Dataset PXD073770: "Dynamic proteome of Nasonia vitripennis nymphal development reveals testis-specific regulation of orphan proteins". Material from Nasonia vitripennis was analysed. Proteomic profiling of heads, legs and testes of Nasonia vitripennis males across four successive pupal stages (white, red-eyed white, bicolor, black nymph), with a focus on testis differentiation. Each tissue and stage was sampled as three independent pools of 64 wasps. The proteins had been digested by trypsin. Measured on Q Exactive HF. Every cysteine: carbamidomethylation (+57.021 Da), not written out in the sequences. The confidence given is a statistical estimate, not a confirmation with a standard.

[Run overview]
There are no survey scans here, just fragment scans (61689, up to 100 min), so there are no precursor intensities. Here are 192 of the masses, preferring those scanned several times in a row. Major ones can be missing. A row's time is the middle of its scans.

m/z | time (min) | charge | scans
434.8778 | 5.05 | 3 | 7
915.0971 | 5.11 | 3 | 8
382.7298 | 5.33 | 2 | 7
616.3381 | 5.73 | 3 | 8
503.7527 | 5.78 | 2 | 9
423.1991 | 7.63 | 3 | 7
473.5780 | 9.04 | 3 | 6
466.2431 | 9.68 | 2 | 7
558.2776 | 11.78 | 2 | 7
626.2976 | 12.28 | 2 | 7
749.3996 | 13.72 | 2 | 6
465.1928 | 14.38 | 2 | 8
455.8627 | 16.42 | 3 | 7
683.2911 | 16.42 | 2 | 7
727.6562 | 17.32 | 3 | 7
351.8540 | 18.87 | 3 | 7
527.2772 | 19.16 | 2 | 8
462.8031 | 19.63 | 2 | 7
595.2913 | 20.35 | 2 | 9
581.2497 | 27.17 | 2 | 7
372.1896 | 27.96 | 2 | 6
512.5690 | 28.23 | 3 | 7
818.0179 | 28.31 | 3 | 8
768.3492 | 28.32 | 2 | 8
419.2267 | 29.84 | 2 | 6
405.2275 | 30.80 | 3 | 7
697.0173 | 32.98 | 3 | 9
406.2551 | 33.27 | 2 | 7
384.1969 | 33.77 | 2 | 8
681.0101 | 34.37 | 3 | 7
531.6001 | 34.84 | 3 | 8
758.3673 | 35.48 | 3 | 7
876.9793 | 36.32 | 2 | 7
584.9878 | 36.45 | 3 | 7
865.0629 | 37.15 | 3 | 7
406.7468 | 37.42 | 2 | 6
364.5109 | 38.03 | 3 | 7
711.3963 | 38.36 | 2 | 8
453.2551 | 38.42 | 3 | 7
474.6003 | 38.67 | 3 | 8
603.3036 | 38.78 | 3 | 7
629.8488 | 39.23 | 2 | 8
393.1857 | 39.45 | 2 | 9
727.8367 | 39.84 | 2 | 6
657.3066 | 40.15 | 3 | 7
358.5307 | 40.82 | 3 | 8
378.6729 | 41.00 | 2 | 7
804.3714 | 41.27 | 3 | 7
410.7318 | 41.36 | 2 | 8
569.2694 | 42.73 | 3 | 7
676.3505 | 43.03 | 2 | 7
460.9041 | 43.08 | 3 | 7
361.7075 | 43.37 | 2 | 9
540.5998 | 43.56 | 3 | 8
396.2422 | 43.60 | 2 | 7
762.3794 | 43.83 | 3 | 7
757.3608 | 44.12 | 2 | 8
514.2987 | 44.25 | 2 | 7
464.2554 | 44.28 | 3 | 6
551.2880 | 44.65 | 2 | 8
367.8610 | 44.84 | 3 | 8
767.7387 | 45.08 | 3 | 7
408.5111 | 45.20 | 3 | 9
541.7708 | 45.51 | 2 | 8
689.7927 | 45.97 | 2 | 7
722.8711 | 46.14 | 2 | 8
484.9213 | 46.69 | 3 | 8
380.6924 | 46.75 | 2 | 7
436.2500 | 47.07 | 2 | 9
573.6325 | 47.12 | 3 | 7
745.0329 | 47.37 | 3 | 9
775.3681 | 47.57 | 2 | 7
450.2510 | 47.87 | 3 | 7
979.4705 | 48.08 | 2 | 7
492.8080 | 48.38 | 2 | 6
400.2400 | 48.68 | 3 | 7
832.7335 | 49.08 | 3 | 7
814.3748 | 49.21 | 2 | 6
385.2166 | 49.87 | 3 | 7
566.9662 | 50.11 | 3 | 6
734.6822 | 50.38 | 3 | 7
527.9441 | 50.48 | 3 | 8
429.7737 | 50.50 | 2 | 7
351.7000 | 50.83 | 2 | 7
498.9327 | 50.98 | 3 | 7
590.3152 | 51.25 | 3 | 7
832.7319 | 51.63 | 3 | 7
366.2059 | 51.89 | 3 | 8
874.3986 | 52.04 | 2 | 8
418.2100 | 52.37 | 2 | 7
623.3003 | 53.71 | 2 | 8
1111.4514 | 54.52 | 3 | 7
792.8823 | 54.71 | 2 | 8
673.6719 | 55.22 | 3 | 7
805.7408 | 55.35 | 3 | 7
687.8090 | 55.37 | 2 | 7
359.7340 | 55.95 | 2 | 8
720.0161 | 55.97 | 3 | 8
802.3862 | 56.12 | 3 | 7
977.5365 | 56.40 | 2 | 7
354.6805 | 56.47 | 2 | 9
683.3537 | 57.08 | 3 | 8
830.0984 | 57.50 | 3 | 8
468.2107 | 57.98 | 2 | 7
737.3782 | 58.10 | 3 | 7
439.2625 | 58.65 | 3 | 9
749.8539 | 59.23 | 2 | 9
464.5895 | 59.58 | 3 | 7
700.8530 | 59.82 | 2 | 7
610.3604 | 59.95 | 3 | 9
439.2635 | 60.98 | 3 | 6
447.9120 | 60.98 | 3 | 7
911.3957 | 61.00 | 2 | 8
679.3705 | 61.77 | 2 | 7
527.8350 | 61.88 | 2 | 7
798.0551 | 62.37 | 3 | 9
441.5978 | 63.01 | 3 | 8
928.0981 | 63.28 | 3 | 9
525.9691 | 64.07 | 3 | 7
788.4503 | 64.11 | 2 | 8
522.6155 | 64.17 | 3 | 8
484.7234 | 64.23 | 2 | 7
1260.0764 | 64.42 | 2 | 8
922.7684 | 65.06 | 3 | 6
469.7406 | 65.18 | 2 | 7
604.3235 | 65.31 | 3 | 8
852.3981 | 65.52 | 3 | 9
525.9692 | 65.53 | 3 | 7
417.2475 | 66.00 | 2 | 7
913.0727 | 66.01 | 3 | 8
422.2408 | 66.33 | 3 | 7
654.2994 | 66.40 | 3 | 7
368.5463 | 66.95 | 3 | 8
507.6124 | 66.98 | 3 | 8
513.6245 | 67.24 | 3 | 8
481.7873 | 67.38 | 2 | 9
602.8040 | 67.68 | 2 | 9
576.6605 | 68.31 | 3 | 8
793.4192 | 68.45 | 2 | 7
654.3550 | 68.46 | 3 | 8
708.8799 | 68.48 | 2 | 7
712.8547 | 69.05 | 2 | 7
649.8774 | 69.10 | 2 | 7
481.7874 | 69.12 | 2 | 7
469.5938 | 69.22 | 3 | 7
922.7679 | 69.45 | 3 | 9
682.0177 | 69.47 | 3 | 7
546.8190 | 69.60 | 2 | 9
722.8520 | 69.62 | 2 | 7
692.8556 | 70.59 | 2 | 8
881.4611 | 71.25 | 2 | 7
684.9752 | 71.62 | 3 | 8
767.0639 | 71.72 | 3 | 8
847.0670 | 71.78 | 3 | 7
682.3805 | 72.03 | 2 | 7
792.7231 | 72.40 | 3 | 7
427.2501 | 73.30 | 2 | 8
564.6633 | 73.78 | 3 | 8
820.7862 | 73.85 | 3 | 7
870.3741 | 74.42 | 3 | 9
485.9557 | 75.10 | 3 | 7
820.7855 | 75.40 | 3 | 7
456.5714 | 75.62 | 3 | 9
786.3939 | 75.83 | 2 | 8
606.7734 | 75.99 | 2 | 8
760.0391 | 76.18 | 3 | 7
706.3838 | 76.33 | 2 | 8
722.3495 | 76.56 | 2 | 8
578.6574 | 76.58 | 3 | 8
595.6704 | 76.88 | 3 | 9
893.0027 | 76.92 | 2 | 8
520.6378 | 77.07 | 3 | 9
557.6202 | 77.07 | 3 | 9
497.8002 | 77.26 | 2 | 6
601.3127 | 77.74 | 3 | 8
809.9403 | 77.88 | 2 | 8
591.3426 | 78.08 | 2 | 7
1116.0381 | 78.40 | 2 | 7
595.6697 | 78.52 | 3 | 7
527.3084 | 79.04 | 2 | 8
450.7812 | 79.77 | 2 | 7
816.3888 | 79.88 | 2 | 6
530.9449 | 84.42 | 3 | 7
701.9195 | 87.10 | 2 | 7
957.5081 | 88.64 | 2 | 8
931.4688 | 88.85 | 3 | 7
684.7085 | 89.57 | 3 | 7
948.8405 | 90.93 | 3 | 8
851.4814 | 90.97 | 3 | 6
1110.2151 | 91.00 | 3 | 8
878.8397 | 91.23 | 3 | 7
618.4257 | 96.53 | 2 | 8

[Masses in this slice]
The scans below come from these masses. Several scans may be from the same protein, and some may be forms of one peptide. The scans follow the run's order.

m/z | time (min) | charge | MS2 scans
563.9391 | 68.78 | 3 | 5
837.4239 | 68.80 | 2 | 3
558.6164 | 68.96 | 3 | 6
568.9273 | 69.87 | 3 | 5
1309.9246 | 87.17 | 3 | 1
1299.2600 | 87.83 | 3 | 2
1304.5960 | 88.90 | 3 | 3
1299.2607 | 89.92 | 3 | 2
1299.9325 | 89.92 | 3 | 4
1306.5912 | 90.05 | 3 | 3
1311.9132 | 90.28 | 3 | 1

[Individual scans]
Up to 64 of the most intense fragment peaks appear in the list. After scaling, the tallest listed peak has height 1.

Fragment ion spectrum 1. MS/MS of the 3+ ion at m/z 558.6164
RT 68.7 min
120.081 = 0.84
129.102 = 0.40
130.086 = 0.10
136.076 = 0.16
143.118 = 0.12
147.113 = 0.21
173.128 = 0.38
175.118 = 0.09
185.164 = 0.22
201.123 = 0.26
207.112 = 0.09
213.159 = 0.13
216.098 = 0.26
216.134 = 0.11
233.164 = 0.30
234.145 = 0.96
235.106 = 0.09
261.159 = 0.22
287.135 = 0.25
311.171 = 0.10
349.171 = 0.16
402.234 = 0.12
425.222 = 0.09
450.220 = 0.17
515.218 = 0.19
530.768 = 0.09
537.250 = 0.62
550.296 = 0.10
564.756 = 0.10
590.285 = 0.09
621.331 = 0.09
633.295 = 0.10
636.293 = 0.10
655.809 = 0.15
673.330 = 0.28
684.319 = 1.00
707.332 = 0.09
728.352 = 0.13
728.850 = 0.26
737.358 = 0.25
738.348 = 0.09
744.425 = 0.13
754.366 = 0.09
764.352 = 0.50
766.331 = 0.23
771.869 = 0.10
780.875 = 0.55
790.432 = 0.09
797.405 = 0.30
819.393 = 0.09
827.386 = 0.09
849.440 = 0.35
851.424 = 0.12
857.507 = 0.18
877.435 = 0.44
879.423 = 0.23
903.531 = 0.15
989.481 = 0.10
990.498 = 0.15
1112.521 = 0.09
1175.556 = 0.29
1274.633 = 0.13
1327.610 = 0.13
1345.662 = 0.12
Fragment ions: 147.113 y1 +K, 234.145 y2 +S, 349.171 y3 +D, 450.220 y4 +T, 537.250 y5 +S, 684.319 y6 +F, 797.405 y7 +I, 1175.556 y11, 1274.633 y12 +V, 1345.662 y13 +A, 673.330 y13^2, 737.358 y14^2 +Q, 780.875 y15^2 +S, 201.123 b2 +IS, 636.293 b6, 707.332 b7 +A, 764.352 b8 +G, 877.435 b9 +I, 129.102 y1-H2O, 130.086 y1-NH3, 216.134 y2-H2O, 728.352 y14-H2O^2, 728.850 y14-NH3^2, 771.869 y15-H2O^2, 311.171 b3-H2O, 173.128 a2, 849.440 a9, 207.112 int FS-CO, 216.098 int SQ, 233.164 int IF-CO, 235.106 int FS, 261.159 int IF, 287.135 int SQA, 120.081 imm. F
Possible sequences:
1) ISQAVDAGIIFSTDSK, carrying a sodium ion in place of a proton (+21.982 Da) at an undetermined site 90%
From: Uncharacterized protein (100118565, A0A7M6UW47)

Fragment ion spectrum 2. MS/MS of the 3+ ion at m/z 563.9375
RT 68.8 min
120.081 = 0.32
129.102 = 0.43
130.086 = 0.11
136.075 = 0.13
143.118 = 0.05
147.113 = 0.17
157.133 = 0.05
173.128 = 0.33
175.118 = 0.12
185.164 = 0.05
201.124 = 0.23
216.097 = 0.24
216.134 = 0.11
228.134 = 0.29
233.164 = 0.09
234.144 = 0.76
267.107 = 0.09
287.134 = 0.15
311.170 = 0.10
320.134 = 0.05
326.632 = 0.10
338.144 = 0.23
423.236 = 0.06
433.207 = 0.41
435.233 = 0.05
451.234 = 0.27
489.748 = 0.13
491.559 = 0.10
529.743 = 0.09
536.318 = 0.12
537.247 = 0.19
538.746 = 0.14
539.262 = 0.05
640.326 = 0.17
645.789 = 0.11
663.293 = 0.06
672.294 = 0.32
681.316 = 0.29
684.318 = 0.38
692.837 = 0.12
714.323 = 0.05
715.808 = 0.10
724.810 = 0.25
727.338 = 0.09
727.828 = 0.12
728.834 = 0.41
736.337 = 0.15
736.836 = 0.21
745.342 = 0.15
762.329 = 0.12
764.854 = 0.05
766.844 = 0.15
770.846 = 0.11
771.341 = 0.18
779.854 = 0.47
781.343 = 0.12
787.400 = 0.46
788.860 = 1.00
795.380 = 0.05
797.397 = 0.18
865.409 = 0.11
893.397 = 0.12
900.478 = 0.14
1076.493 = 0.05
Fragment ions: no ion series assigned
Possible sequences: none found

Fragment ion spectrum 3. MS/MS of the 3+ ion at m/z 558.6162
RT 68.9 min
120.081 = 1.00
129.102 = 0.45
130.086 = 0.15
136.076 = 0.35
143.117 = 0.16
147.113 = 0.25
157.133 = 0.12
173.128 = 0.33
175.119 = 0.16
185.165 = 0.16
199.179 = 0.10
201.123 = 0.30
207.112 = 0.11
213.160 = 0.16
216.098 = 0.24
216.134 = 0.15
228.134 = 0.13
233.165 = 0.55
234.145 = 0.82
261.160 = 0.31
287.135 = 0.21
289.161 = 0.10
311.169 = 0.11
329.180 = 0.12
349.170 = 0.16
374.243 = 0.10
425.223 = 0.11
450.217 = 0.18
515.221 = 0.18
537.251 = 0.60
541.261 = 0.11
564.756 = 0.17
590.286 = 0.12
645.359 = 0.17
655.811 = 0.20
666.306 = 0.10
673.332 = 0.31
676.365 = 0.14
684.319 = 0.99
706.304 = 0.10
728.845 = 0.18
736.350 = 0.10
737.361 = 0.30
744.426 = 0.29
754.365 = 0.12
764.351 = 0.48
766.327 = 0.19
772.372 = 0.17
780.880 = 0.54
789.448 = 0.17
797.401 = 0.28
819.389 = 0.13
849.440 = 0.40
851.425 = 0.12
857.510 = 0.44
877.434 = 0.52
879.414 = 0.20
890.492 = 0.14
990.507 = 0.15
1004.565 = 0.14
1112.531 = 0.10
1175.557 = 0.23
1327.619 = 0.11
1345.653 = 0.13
The same precursor as scan 1 and at about the same time. The peaks in common include that scan's y5, y6, y7, y11, y13, y13^2, y14^2 and y15^2.
Fragment ions: 147.113 y1 +K, 234.145 y2 +S, 349.170 y3 +D, 450.217 y4 +T, 537.251 y5 +S, 684.319 y6 +F, 797.401 y7 +I, 1175.557 y11, 1345.653 y13 +AV, 673.332 y13^2, 737.361 y14^2 +Q, 780.880 y15^2 +S, 201.123 b2 +IS, 329.180 b3 +Q, 764.351 b8, 877.434 b9 +I, 990.507 b10 +I, 129.102 y1-H2O, 130.086 y1-NH3, 216.134 y2-H2O, 666.306 y6-H2O, 728.845 y14-NH3^2, 772.372 y15-NH3^2, 311.169 b3-H2O, 173.128 a2, 849.440 a9, 216.098 int SQ, 233.165 int IF-CO, 261.160 int IF, 287.135 int SQA, 374.243 int IIF, 120.081 imm. F
Possible sequences:
1) ISQAVDAGIIFSTDSK, carrying a sodium ion in place of a proton (+21.982 Da) at an undetermined site 90%
From: Uncharacterized protein (100118565, A0A7M6UW47)

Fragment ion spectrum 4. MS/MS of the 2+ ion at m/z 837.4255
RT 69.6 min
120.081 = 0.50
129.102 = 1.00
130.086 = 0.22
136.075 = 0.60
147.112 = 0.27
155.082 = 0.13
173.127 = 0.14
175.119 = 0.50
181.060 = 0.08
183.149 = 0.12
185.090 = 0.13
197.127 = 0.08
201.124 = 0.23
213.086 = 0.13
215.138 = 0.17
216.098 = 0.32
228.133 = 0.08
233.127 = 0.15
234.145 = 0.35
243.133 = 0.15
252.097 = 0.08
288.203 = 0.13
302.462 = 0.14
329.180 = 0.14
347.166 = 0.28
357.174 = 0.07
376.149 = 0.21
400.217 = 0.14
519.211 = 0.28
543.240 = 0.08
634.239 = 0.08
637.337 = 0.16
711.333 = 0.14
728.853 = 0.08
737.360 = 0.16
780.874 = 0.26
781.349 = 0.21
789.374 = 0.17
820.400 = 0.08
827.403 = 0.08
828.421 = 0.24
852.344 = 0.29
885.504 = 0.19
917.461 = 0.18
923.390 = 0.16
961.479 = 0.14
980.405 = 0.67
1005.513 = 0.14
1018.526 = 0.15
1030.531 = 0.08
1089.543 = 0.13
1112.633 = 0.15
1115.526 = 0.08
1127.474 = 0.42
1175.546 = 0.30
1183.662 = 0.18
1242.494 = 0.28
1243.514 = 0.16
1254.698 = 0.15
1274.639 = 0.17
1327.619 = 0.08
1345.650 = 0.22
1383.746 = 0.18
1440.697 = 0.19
Fragment ions: 147.112 y1 +K, 234.145 y2 +S, 1175.546 y11, 1274.639 y12 +V, 1345.650 y13 +A, 737.360 y14^2 +Q, 780.874 y15^2 +S, 201.124 b2 +IS, 329.180 b3 +Q, 400.217 b4 +A, 1440.697 b14, 129.102 y1-H2O, 130.086 y1-NH3, 728.853 y14-NH3^2, 173.127 a2, 828.421 precursor-H2O^2, 357.174 int AVDA, 120.081 imm. F
Possible sequences:
1) ISQAVDAGIIFSTDSK, carrying a sodium ion in place of a proton (+21.982 Da) at an undetermined site 40%
2) other 60%
From: Uncharacterized protein (100118565, A0A7M6UW47), if the peptide is right

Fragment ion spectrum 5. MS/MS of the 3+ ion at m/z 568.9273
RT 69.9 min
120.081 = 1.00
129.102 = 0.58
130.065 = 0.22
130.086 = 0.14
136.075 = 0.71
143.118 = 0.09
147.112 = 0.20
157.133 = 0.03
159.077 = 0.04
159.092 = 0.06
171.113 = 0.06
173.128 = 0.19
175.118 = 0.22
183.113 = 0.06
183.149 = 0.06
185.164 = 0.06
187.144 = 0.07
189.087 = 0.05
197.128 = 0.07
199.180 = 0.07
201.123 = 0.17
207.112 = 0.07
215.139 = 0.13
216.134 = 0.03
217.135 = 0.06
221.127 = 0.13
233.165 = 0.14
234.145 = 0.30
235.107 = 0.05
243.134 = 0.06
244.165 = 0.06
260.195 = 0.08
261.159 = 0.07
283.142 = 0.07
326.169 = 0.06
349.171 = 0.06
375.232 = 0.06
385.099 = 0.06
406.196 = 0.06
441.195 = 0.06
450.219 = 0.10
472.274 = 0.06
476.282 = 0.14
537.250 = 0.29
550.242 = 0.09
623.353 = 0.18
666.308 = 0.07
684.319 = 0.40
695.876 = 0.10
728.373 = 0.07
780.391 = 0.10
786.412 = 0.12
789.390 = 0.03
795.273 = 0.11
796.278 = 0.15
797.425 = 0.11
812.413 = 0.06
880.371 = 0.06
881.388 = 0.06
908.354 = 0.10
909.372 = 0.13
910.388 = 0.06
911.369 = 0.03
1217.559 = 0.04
Relative to scan 1, the neutral mass is about 30.93 Da heavier. The peaks in common include that scan's b2, y1, y2, y3, y4, y5 and y6.
Fragment ions: 147.112 y1 +K, 234.145 y2 +S, 349.171 y3 +D, 450.219 y4 +T, 537.250 y5 +S, 684.319 y6 +F, 201.123 b2 +IS, 129.102 y1-H2O, 130.086 y1-NH3, 216.134 y2-H2O, 666.308 y6-H2O, 183.113 b2-H2O, 173.128 a2, 120.081 imm. F
Possible sequences:
1) ISQAVDAGIIFSTDSK plus an iron(III) ion in place of three protons (+52.911 Da), site not determined 90%
From: Uncharacterized protein (100118565, A0A7M6UW47)

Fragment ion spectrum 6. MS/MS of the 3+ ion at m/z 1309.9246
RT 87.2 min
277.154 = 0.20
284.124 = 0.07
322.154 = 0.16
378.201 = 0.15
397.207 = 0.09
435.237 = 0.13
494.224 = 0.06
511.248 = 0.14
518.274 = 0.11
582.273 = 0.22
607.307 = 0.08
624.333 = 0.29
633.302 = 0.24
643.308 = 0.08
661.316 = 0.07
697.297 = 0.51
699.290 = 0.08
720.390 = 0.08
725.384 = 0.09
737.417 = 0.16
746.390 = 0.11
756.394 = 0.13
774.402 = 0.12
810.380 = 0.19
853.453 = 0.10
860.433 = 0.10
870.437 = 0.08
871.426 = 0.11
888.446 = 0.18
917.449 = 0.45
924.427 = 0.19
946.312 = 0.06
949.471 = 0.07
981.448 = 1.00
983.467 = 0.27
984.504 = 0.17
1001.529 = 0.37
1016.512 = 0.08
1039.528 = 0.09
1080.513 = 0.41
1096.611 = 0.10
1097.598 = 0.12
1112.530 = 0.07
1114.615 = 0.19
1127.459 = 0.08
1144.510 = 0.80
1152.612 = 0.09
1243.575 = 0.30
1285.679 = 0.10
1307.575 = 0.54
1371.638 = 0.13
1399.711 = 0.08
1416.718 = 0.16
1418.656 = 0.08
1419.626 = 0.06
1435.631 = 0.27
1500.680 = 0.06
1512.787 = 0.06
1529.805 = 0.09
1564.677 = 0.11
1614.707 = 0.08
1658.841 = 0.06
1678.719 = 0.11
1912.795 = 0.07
Fragment ions: 582.273 y4, 697.297 y5 +D, 810.380 y6 +I, 924.427 y7 +N, 981.448 y8 +G, 1144.510 y9 +Y, 1307.575 y10 +Y, 1435.631 y11 +Q, 1564.677 y12 +E, 1678.719 y13 +N, 1912.795 y15 +SM(+15.99), 277.154 b2 +IY, 378.201 b3 +T, 661.316 b6 +PEG, 774.402 b7 +L, 888.446 b8 +N, 1001.529 b9 +I, 1114.615 b10 +L, 1285.679 b12 +GN, 1416.718 b13 +M, 1529.805 b14 +I, 1658.841 b15 +E, 643.308 b6-H2O, 756.394 b7-H2O, 870.437 b8-H2O, 871.426 b8-NH3, 984.504 b9-NH3, 1096.611 b10-H2O, 1512.787 b14-NH3, 284.124 int PEG, 397.207 int PEGL, 511.248 int PEGLN, 624.333 int PEGLNI
Possible sequences:
1) IYTPEGLNILGNMIEGNADSM(+15.99)NEQYYGNIDMLM(+31.99)R 50%
2) IYTPEGLNILGNMIEGNADSM(+15.99)NEQYYGNIDM(+31.99)LMR 40%
Too few site-determining ions to place the modification firmly.
From: Uncharacterized protein (100118565, A0A7M6UW47)

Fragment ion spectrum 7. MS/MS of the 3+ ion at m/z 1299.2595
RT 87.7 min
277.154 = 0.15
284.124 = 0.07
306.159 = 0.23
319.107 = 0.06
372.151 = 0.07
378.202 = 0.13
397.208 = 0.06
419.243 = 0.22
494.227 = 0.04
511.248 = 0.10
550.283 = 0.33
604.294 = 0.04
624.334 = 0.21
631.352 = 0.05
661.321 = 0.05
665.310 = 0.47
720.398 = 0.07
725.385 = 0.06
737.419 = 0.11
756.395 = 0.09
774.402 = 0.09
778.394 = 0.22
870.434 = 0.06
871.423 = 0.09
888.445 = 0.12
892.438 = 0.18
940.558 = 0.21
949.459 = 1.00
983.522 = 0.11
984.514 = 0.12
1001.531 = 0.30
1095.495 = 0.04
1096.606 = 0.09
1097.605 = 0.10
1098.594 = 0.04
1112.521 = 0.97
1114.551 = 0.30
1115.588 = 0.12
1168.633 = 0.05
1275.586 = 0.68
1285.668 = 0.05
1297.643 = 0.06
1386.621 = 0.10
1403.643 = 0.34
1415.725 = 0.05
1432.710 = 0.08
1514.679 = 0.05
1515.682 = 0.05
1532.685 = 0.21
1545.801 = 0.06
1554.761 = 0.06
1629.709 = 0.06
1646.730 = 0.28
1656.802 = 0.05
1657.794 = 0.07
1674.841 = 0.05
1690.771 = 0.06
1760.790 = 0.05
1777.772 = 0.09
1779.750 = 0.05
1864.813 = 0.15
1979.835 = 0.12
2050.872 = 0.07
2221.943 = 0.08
Fragment ions: 306.159 y2 +MR, 419.243 y3 +L, 550.283 y4 +M, 665.310 y5 +D, 778.394 y6 +I, 892.438 y7 +N, 949.459 y8 +G, 1112.521 y9 +Y, 1275.586 y10 +Y, 1403.643 y11 +Q, 1532.685 y12 +E, 1646.730 y13 +N, 1777.772 y14 +M, 1864.813 y15 +S, 1979.835 y16 +D, 2050.872 y17 +A, 2221.943 y19 +GN, 277.154 b2 +IY, 378.202 b3 +T, 604.294 b5 +PE, 661.321 b6 +G, 774.402 b7 +L, 888.445 b8 +N, 1001.531 b9 +I, 1285.668 b12 +LGN, 1432.710 b13 +M(+15.99), 1545.801 b14 +I, 1674.841 b15 +E, 1095.495 y9-NH3, 1386.621 y11-NH3, 1514.679 y12-H2O, 1629.709 y13-NH3, 756.395 b7-H2O, 870.434 b8-H2O, 871.423 b8-NH3, 983.522 b9-H2O, 1096.606 b10-H2O, 284.124 int PEG, 319.107 int GNM(+15.99), 372.151 int NEQ, 397.208 int PEGL, 511.248 int PEGLN, 624.334 int PEGLNI, 1097.605 b10-H2O isotope, 1515.682 y12-H2O isotope
Possible sequences:
1) IYTPEGLNILGNM(+15.99)IEGNADSMNEQYYGNIDMLMR 99%
From: Uncharacterized protein (100118565, A0A7M6UW47)

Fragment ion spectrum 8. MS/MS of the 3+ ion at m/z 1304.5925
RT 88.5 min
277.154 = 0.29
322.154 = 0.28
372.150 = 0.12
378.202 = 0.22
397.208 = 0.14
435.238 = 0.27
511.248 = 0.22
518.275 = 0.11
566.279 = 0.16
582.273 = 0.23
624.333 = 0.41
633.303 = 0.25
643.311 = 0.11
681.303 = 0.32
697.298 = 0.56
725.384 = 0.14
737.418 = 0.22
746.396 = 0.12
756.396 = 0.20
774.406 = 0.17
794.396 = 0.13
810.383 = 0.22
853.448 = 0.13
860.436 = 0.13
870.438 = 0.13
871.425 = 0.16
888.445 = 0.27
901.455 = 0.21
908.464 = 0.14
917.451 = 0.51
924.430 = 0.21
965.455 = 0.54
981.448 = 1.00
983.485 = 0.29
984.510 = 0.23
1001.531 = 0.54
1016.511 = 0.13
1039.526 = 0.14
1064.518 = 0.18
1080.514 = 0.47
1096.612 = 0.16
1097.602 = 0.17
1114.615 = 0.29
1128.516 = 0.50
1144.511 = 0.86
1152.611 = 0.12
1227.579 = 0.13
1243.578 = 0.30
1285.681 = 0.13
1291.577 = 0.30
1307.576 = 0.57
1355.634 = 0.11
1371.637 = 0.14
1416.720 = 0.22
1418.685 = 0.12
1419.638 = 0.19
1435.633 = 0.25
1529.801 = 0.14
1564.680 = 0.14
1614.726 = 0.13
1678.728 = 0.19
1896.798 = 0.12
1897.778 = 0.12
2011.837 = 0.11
Against scan 7, this peptide measures about 16.00 Da heavier. Recurring here: that scan's b2, b3, b7, b8, b9 and b12. Shifted by that mass: that scan's y2 to 322.154, y3 to 435.238.
Fragment ions: 322.154 y2 +M(+15.99)R, 435.238 y3 +L, 582.273 y4 +M(+15.99), 697.298 y5 +D, 810.383 y6 +I, 924.430 y7 +N, 981.448 y8 +G, 1144.511 y9 +Y, 1307.576 y10 +Y, 1435.633 y11 +Q, 1564.680 y12 +E, 1678.728 y13 +N, 1896.798 y15 +SM, 2011.837 y16 +D, 277.154 b2 +IY, 378.202 b3 +T, 774.406 b7, 888.445 b8 +N, 1001.531 b9 +I, 1114.615 b10 +L, 1285.681 b12 +GN, 1416.720 b13 +M, 1529.801 b14 +I, 518.275 y4-CH4SO, 633.303 y5-CH4SO, 917.451 y8-CH4SO, 1080.514 y9-CH4SO, 1243.578 y10-CH4SO, 1371.637 y11-CH4SO, 1614.726 y13-CH4SO, 643.311 b6-H2O, 756.396 b7-H2O, 870.438 b8-H2O, 871.425 b8-NH3, 984.510 b9-NH3, 1096.612 b10-H2O, 372.150 int NEQ, 397.208 int PEGL, 511.248 int PEGLN, 624.333 int PEGLNI
Possible sequences:
1) IYTPEGLNILGNMIEGNADSMNEQYYGNIDM(+15.99)LM(+15.99)R 99%
From: Uncharacterized protein (100118565, A0A7M6UW47)

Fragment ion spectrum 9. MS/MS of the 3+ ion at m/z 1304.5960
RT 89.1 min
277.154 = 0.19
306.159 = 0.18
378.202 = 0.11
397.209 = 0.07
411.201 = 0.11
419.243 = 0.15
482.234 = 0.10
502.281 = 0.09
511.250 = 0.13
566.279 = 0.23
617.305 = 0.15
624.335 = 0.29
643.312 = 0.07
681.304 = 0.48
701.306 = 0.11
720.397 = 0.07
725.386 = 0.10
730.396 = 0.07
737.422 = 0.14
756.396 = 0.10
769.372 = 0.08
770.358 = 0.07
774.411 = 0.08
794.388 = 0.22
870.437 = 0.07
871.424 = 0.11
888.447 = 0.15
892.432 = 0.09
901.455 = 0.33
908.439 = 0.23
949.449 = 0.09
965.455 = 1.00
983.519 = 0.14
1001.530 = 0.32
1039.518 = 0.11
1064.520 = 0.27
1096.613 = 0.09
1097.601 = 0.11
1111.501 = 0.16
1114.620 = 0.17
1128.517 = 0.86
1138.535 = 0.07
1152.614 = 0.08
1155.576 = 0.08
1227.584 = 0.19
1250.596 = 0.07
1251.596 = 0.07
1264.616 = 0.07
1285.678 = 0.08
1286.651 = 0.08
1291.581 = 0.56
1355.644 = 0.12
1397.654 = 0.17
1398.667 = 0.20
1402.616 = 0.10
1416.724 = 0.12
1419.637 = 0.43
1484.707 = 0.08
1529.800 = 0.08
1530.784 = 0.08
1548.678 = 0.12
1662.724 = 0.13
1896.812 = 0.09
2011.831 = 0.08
Same precursor as scan 8. A modification may sit on another residue here, which would move the fragments between the two sites. Recurring here: scan 8's b8, b9, b10, b12, b13, b14, y15 and y16.
Fragment ions: 306.159 y2 +MR, 419.243 y3 +L, 566.279 y4 +M(+15.99), 681.304 y5 +D, 794.388 y6 +I, 908.439 y7 +N, 965.455 y8 +G, 1128.517 y9 +Y, 1291.581 y10 +Y, 1419.637 y11 +Q, 1548.678 y12 +E, 1662.724 y13 +N, 1896.812 y15 +SM(+15.99), 2011.831 y16 +D, 277.154 b2 +IY, 378.202 b3 +T, 774.411 b7, 888.447 b8 +N, 1001.530 b9 +I, 1114.620 b10 +L, 1285.678 b12 +GN, 1416.724 b13 +M, 1529.800 b14 +I, 502.281 y4-CH4SO, 617.305 y5-CH4SO, 730.396 y6-CH4SO, 901.455 y8-CH4SO, 1064.520 y9-CH4SO, 1111.501 y9-NH3, 1227.584 y10-CH4SO, 1355.644 y11-CH4SO, 1402.616 y11-NH3, 643.312 b6-H2O, 756.396 b7-H2O, 870.437 b8-H2O, 871.424 b8-NH3, 983.519 b9-H2O, 1096.613 b10-H2O, 397.209 int PEGL, 511.250 int PEGLN, 624.335 int PEGLNI
Possible sequences:
1) IYTPEGLNILGNMIEGNADSM(+15.99)NEQYYGNIDM(+15.99)LMR 98%
From: Uncharacterized protein (100118565, A0A7M6UW47)

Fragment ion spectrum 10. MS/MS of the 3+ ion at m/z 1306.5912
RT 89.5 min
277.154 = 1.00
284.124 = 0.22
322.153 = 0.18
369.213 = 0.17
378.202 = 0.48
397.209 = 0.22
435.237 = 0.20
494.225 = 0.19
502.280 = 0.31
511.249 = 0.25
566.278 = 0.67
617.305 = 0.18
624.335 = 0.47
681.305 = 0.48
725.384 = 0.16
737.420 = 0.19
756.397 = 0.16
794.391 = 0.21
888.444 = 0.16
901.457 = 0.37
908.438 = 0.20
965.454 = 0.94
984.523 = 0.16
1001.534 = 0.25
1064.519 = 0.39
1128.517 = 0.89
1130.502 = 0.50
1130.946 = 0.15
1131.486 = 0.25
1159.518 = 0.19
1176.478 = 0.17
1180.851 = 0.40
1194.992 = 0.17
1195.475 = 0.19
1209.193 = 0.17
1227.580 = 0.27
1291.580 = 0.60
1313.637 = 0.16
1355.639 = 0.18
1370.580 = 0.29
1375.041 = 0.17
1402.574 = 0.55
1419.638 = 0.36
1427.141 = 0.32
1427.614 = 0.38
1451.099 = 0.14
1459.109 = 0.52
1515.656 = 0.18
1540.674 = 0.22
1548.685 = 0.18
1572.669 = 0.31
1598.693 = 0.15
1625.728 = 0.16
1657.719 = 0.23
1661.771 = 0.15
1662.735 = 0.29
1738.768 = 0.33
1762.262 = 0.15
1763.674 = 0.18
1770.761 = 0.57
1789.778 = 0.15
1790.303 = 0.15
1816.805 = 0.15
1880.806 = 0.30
Against scan 9, the neutral mass is about 5.99 Da heavier. Recurring here: that scan's y6, y7, y8, y9, y10, y11, y12 and y13.
Fragment ions: 322.153 y2 +M(+15.99)R, 435.237 y3 +L, 566.278 y4 +M, 681.305 y5 +D, 794.391 y6 +I, 908.438 y7 +N, 965.454 y8 +G, 1128.517 y9 +Y, 1291.580 y10 +Y, 1419.638 y11 +Q, 1548.685 y12 +E, 1662.735 y13 +N, 1880.806 y15 +SM, 1194.992 y20^2, 1402.574 y24^2, 1459.109 y25^2 +L, 1515.656 y26^2 +I, 1572.669 y27^2 +N, 1657.719 y29^2 +GL, 1770.761 y31^2 +PE, 1180.851 y31^3, 277.154 b2 +IY, 378.202 b3 +T, 888.444 b8, 1001.534 b9 +I, 502.280 y4-CH4SO, 617.305 y5-CH4SO, 901.457 y8-CH4SO, 1064.519 y9-CH4SO, 1227.580 y10-CH4SO, 1355.639 y11-CH4SO, 1816.805 y15-CH4SO, 1370.580 y24-CH4SO^2, 1540.674 y27-CH4SO^2, 1625.728 y29-CH4SO^2, 1738.768 y31-CH4SO^2, 1762.262 y31-NH3^2, 756.397 b7-H2O, 284.124 int PEG, 397.209 int PEGL, 511.249 int PEGLN, 624.335 int PEGLNI
Possible sequences:
1) IYTPEGLNILGNMIEGNADSMNEQYYGNIDMLM(+15.99)R, carrying a sodium ion in place of a proton (+21.982 Da) at an undetermined site 90%
From: Uncharacterized protein (100118565, A0A7M6UW47)

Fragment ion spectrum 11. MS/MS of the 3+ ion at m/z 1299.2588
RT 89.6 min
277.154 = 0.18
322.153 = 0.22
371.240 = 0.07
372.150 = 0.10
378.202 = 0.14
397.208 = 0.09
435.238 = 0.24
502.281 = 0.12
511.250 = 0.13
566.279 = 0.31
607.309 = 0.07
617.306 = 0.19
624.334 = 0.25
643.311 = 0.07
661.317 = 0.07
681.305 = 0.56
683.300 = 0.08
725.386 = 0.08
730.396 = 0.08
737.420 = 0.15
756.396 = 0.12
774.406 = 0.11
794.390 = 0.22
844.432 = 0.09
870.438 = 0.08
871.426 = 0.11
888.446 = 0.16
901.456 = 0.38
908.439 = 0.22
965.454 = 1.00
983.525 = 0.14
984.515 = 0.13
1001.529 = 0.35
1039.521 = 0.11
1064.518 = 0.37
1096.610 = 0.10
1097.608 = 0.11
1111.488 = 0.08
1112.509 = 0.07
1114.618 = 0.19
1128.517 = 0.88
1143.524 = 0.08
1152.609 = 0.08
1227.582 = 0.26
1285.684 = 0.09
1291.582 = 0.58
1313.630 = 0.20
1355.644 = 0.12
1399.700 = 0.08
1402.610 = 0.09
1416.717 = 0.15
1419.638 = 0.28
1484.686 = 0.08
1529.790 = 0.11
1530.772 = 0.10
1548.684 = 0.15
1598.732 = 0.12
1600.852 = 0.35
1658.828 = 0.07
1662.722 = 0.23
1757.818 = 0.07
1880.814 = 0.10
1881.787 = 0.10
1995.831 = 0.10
The same precursor as scan 7, but 2 min later. A modification may sit on another residue here, which would move the fragments between the two sites. The peaks in common include scan 7's b2, b3, b6, b7, b8, b9 and b12.
Fragment ions: 322.153 y2 +M(+15.99)R, 435.238 y3 +L, 566.279 y4 +M, 681.305 y5 +D, 794.390 y6 +I, 908.439 y7 +N, 965.454 y8 +G, 1128.517 y9 +Y, 1291.582 y10 +Y, 1419.638 y11 +Q, 1548.684 y12 +E, 1662.722 y13 +N, 1995.831 y16 +DSM, 277.154 b2 +IY, 378.202 b3 +T, 661.317 b6 +PEG, 774.406 b7 +L, 888.446 b8 +N, 1001.529 b9 +I, 1114.618 b10 +L, 1285.684 b12 +GN, 1416.717 b13 +M, 1529.790 b14 +I, 371.240 y3-CH4SO, 502.281 y4-CH4SO, 617.306 y5-CH4SO, 730.396 y6-CH4SO, 844.432 y7-CH4SO, 901.456 y8-CH4SO, 1064.518 y9-CH4SO, 1111.488 y9-NH3, 1227.582 y10-CH4SO, 1355.644 y11-CH4SO, 1402.610 y11-NH3, 1484.686 y12-CH4SO, 1598.732 y13-CH4SO, 643.311 b6-H2O, 756.396 b7-H2O, 870.438 b8-H2O, 871.426 b8-NH3, 983.525 b9-H2O, 1096.610 b10-H2O, 1399.700 b13-NH3, 372.150 int NEQ, 397.208 int PEGL, 511.250 int PEGLN, 624.334 int PEGLNI, 1097.608 b10-H2O isotope
Possible sequences:
1) IYTPEGLNILGNMIEGNADSMNEQYYGNIDMLM(+15.99)R 99%
From: Uncharacterized protein (100118565, A0A7M6UW47)

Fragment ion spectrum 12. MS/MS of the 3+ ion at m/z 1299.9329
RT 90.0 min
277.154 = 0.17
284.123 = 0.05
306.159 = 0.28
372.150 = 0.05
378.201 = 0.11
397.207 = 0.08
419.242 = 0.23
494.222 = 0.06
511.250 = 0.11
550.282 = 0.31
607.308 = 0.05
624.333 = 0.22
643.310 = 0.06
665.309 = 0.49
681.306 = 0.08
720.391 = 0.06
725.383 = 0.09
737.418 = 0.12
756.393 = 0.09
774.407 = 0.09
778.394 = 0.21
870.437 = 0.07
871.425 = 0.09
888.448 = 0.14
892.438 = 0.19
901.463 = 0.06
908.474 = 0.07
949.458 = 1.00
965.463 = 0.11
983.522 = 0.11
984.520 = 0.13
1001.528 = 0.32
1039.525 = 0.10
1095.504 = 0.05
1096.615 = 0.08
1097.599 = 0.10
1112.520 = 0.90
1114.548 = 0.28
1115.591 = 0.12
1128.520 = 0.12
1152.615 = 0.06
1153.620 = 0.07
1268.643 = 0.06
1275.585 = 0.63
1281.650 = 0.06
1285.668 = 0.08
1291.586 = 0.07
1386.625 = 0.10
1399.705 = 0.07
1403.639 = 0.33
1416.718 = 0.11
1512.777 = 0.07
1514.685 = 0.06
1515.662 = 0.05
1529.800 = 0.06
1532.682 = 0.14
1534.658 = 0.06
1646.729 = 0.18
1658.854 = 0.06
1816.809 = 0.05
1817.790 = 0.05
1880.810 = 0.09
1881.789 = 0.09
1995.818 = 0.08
Fragment ions: 306.159 y2 +MR, 419.242 y3 +L, 550.282 y4 +M, 665.309 y5 +D, 778.394 y6 +I, 892.438 y7 +N, 949.458 y8 +G, 1112.520 y9 +Y, 1275.585 y10 +Y, 1403.639 y11 +Q, 1532.682 y12 +E, 1646.729 y13 +N, 1880.810 y15 +SM(+15.99), 1995.818 y16 +D, 277.154 b2 +IY, 378.201 b3 +T, 774.407 b7, 888.448 b8 +N, 1001.528 b9 +I, 1285.668 b12 +LGN, 1416.718 b13 +M, 1529.800 b14 +I, 1658.854 b15 +E, 1386.625 y11-NH3, 1514.685 y12-H2O, 1515.662 y12-NH3, 643.310 b6-H2O, 756.393 b7-H2O, 870.437 b8-H2O, 871.425 b8-NH3, 983.522 b9-H2O, 1153.620 b11-H2O, 1268.643 b12-NH3, 1512.777 b14-NH3, 284.123 int PEG, 372.150 int NEQ, 397.207 int PEGL, 511.250 int PEGLN, 624.333 int PEGLNI, 984.520 b9-H2O isotope
Possible sequences:
1) IYTPEGLNILGNMIEGNADSM(+15.99)NEQYYGNIDMLMR selected as M+2 95%
From: Uncharacterized protein (100118565, A0A7M6UW47)

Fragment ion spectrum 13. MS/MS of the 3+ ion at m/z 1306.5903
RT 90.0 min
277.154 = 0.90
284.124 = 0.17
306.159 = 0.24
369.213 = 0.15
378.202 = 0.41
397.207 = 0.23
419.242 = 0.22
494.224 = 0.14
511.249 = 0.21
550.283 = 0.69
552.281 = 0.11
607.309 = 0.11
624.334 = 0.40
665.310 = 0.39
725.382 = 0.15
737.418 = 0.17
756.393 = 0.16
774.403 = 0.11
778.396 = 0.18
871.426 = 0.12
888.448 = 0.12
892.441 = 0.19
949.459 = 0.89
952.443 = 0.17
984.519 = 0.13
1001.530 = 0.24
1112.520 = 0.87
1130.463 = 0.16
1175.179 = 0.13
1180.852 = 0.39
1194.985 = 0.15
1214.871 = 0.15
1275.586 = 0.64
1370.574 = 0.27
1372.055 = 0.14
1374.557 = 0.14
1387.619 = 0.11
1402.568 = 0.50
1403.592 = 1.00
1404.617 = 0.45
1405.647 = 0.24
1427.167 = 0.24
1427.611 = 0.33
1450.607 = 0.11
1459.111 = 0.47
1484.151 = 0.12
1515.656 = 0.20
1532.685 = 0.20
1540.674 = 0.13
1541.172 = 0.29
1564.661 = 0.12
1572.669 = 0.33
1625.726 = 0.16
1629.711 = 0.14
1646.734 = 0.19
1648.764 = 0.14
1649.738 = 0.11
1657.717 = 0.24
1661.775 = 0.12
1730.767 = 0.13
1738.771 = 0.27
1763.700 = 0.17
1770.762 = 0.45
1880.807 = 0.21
The same precursor as scan 10. A modification may sit on another residue here, which would move the fragments between the two sites. The peaks in common include that scan's y20^2, y24^2, y25^2, y26^2, y27^2, y29^2, y31^2 and y31^3.
Fragment ions: 306.159 y2 +MR, 419.242 y3 +L, 550.283 y4 +M, 665.310 y5 +D, 778.396 y6 +I, 892.441 y7 +N, 949.459 y8 +G, 1112.520 y9 +Y, 1275.586 y10 +Y, 1532.685 y12 +EQ, 1646.734 y13 +N, 1880.807 y15 +SM(+15.99), 1194.985 y20^2, 1402.568 y24^2, 1459.111 y25^2 +L, 1515.656 y26^2 +I, 1572.669 y27^2 +N, 1657.717 y29^2 +GL, 1770.762 y31^2 +PE, 1180.852 y31^3, 277.154 b2 +IY, 378.202 b3 +T, 774.403 b7, 888.448 b8 +N, 1001.530 b9 +I, 1629.711 y13-NH3, 1370.574 y24-CH4SO^2, 1450.607 y25-NH3^2, 1540.674 y27-CH4SO^2, 1625.726 y29-CH4SO^2, 1738.771 y31-CH4SO^2, 756.393 b7-H2O, 871.426 b8-NH3, 284.124 int PEG, 397.207 int PEGL, 511.249 int PEGLN, 624.334 int PEGLNI, 1541.172 y27-CH4SO^2 isotope
Possible sequences:
1) IYTPEGLNILGNMIEGNADSM(+15.99)NEQYYGNIDMLMR + a sodium ion in place of a proton (+21.982 Da) (site open) 75%
2) IYTPEGLNILGNM(+15.99)IEGNADSMNEQYYGNIDMLMR plus a sodium ion in place of a proton (+21.982 Da), site not determined 15%
Too few site-determining ions to place the modification firmly.
From: Uncharacterized protein (100118565, A0A7M6UW47)

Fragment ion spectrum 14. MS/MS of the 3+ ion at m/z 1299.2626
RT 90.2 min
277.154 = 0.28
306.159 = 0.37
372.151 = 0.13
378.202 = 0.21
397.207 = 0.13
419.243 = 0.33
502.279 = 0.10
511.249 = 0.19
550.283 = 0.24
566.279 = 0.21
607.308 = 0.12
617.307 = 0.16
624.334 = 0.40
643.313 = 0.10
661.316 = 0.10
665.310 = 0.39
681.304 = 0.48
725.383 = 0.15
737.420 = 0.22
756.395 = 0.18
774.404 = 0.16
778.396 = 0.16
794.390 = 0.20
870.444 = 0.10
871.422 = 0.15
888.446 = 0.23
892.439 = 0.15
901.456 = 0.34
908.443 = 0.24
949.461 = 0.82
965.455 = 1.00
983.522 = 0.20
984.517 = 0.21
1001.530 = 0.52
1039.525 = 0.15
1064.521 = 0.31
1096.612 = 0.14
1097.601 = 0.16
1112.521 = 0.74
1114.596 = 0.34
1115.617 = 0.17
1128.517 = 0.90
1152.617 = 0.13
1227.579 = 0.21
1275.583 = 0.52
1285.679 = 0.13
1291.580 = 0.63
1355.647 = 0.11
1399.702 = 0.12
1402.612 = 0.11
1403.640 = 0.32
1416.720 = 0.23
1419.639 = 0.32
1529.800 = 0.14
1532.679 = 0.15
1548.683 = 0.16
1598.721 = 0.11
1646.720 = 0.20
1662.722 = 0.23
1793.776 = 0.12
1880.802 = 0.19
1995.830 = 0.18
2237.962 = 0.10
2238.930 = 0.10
Same precursor as scan 7, but 2 min later. A modification may sit on another residue here, which would move the fragments between the two sites. Shared peaks include that scan's b3, b6, b7, b8, b9, b12, y2 and y3.
Fragment ions: 306.159 y2 +MR, 419.243 y3 +L, 566.279 y4 +M(+15.99), 681.304 y5 +D, 794.390 y6 +I, 965.455 y8 +GN, 1128.517 y9 +Y, 1291.580 y10 +Y, 1419.639 y11 +Q, 1548.683 y12 +E, 1662.722 y13 +N, 1793.776 y14 +M, 1880.802 y15 +S, 1995.830 y16 +D, 277.154 b2 +IY, 378.202 b3 +T, 661.316 b6 +PEG, 774.404 b7 +L, 888.446 b8 +N, 1001.530 b9 +I, 1285.679 b12 +LGN, 1416.720 b13 +M, 1529.800 b14 +I, 502.279 y4-CH4SO, 617.307 y5-CH4SO, 901.456 y8-CH4SO, 1064.521 y9-CH4SO, 1227.579 y10-CH4SO, 1355.647 y11-CH4SO, 1402.612 y11-NH3, 1598.721 y13-CH4SO, 643.313 b6-H2O, 756.395 b7-H2O, 870.444 b8-H2O, 871.422 b8-NH3, 983.522 b9-H2O, 1096.612 b10-H2O, 1399.702 b13-NH3, 372.151 int NEQ, 397.207 int PEGL, 511.249 int PEGLN, 624.334 int PEGLNI, 984.517 b9-H2O isotope
Possible sequences:
1) IYTPEGLNILGNMIEGNADSMNEQYYGNIDM(+15.99)LMR 90%
2) IYTPEGLNILGNMIEGNADSM(+15.99)NEQYYGNIDMLMR 5%
Too few site-determining ions to place the modification firmly.
From: Uncharacterized protein (100118565, A0A7M6UW47)

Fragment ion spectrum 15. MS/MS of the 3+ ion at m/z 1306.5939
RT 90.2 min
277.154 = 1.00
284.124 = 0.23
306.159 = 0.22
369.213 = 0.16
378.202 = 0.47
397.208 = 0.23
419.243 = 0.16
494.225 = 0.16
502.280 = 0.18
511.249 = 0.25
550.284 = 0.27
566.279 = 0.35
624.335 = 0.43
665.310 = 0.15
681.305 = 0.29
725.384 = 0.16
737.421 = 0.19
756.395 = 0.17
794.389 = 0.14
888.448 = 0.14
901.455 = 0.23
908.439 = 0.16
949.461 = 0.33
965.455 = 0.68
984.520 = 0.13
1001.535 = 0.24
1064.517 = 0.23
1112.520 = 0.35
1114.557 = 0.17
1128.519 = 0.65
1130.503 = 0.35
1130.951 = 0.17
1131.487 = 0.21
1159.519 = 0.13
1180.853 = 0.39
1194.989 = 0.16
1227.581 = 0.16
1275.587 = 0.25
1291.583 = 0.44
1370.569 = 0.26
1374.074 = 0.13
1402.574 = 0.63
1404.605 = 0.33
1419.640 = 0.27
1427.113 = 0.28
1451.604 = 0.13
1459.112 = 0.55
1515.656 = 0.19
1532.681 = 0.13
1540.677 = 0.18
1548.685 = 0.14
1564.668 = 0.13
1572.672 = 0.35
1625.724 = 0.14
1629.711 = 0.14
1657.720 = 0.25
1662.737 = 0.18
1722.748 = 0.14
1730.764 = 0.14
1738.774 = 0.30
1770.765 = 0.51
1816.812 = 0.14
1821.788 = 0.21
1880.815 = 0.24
Same precursor as scan 10. A modification may sit on another residue here, which would move the fragments between the two sites. Recurring here: that scan's y20^2, y24^2, y25^2, y26^2, y27^2, y29^2, y31^2 and y31^3.
Fragment ions: 306.159 y2 +MR, 419.243 y3 +L, 566.279 y4 +M(+15.99), 681.305 y5 +D, 794.389 y6 +I, 908.439 y7 +N, 965.455 y8 +G, 1128.519 y9 +Y, 1291.583 y10 +Y, 1419.640 y11 +Q, 1548.685 y12 +E, 1662.737 y13 +N, 1880.815 y15 +SM, 1194.989 y20^2, 1374.074 y23^2 +NMI, 1402.574 y24^2 +G, 1459.112 y25^2 +L, 1515.656 y26^2 +I, 1572.672 y27^2 +N, 1657.720 y29^2 +GL, 1770.765 y31^2 +PE, 1180.853 y31^3, 277.154 b2 +IY, 378.202 b3 +T, 888.448 b8, 1001.535 b9 +I, 502.280 y4-CH4SO, 901.455 y8-CH4SO, 1064.517 y9-CH4SO, 1227.581 y10-CH4SO, 1370.569 y24-CH4SO^2, 1427.113 y25-CH4SO^2, 1540.677 y27-CH4SO^2, 1625.724 y29-CH4SO^2, 1738.774 y31-CH4SO^2, 756.395 b7-H2O, 284.124 int PEG, 397.208 int PEGL, 511.249 int PEGLN, 624.335 int PEGLNI
Possible sequences:
1) IYTPEGLNILGNMIEGNADSMNEQYYGNIDM(+15.99)LMR with a sodium ion in place of a proton (+21.982 Da); the site is not settled 90%
From: Uncharacterized protein (100118565, A0A7M6UW47)

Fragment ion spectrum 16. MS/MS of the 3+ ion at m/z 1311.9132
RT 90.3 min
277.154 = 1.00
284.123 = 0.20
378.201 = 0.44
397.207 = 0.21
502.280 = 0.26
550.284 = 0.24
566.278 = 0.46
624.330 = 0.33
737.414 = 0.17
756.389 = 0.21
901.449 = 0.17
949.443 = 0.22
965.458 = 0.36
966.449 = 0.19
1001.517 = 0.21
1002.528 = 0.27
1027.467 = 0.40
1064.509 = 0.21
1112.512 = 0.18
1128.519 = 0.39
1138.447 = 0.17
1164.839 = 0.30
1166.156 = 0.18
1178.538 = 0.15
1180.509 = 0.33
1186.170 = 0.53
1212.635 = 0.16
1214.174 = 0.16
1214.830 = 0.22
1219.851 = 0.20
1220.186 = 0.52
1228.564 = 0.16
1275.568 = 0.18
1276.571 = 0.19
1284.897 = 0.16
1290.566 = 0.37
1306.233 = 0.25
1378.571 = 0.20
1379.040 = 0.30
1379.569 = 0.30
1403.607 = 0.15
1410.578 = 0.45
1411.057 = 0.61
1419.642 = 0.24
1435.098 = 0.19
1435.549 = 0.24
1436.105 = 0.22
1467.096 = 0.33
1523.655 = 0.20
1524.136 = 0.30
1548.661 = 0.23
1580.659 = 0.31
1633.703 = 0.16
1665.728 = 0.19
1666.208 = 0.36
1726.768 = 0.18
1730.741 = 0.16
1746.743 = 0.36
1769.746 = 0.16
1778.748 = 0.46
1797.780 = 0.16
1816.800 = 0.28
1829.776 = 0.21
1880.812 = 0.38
Fragment ions: 566.278 y4, 965.458 y8, 1128.519 y9 +Y, 1419.642 y11 +QY, 1548.661 y12 +E, 1880.812 y15 +SMN, 1138.447 y19^2, 1410.578 y24^2, 1467.096 y25^2 +L, 1523.655 y26^2 +I, 1580.659 y27^2 +N, 1665.728 y29^2 +GL, 1778.748 y31^2 +PE, 277.154 b2 +IY, 378.201 b3 +T, 1001.517 b9, 502.280 y4-CH4SO, 1816.800 y15-CH4SO, 1435.098 y25-CH4SO^2, 1769.746 y31-H2O^2, 756.389 b7-H2O, 1306.233 precursor-NH3^3, 284.123 int PEG, 397.207 int PEGL
Possible sequences:
1) IYTPEGLNILGNMIEGNADSMNEQYYGNIDMLM(+15.99)R and a potassium ion in place of a proton (+37.956 Da), position not fixed by the fragments 25%
2) IYTPEGLNILGNMIEGNADSMNEQYYGNIDM(+15.99)LMR with a potassium ion in place of a proton (+37.956 Da) (unlocalised) 15%
3) other 60%
Too few site-determining ions to place the modification firmly.
From: Uncharacterized protein (100118565, A0A7M6UW47), if the peptide is right

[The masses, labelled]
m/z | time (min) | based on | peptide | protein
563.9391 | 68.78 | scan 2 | unassigned | -
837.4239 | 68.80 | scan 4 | ISQAVDAGIIFSTDSK, carrying a sodium ion in place of a proton (+21.982 Da) at an undetermined site (only a guess) | Uncharacterized protein (A0A7M6UW47), if the peptide is right
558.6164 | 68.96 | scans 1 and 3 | ISQAVDAGIIFSTDSK and a sodium ion in place of a proton (+21.982 Da), position not fixed by the fragments | Uncharacterized protein (A0A7M6UW47)
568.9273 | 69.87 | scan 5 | ISQAVDAGIIFSTDSK and an iron(III) ion in place of three protons (+52.911 Da), position not fixed by the fragments | Uncharacterized protein (A0A7M6UW47)
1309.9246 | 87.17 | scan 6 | IYTPEGLNILGNMIEGNADSM(+15.99)NEQYYGNIDMLM(+31.99)R (site uncertain) | Uncharacterized protein (A0A7M6UW47)
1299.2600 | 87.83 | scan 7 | IYTPEGLNILGNM(+15.99)IEGNADSMNEQYYGNIDMLMR | Uncharacterized protein (A0A7M6UW47)
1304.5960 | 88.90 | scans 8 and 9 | IYTPEGLNILGNMIEGNADSMNEQYYGNIDM(+15.99)LM(+15.99)R | Uncharacterized protein (A0A7M6UW47)
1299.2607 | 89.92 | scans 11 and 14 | IYTPEGLNILGNMIEGNADSMNEQYYGNIDMLM(+15.99)R | Uncharacterized protein (A0A7M6UW47)
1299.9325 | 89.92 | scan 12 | IYTPEGLNILGNMIEGNADSM(+15.99)NEQYYGNIDMLMR selected as M+2 | Uncharacterized protein (A0A7M6UW47)
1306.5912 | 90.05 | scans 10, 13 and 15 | IYTPEGLNILGNMIEGNADSMNEQYYGNIDMLM(+15.99)R + a sodium ion in place of a proton (+21.982 Da) (site open) | Uncharacterized protein (A0A7M6UW47)
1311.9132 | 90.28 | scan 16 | IYTPEGLNILGNMIEGNADSMNEQYYGNIDMLM(+15.99)R + a potassium ion in place of a proton (+37.956 Da) (site open) (only a guess) | Uncharacterized protein (A0A7M6UW47), if the peptide is right

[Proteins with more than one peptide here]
- Scans 1, 3, 5, 6, 7, 8, 9, 10, 11, 12, 13, 14 and 15: 2 peptides of Uncharacterized protein (100118565, A0A7M6UW47). These scans cover residues 334-349 and 353-386 of its 683 residues. Scans 4 and 16 may belong here too.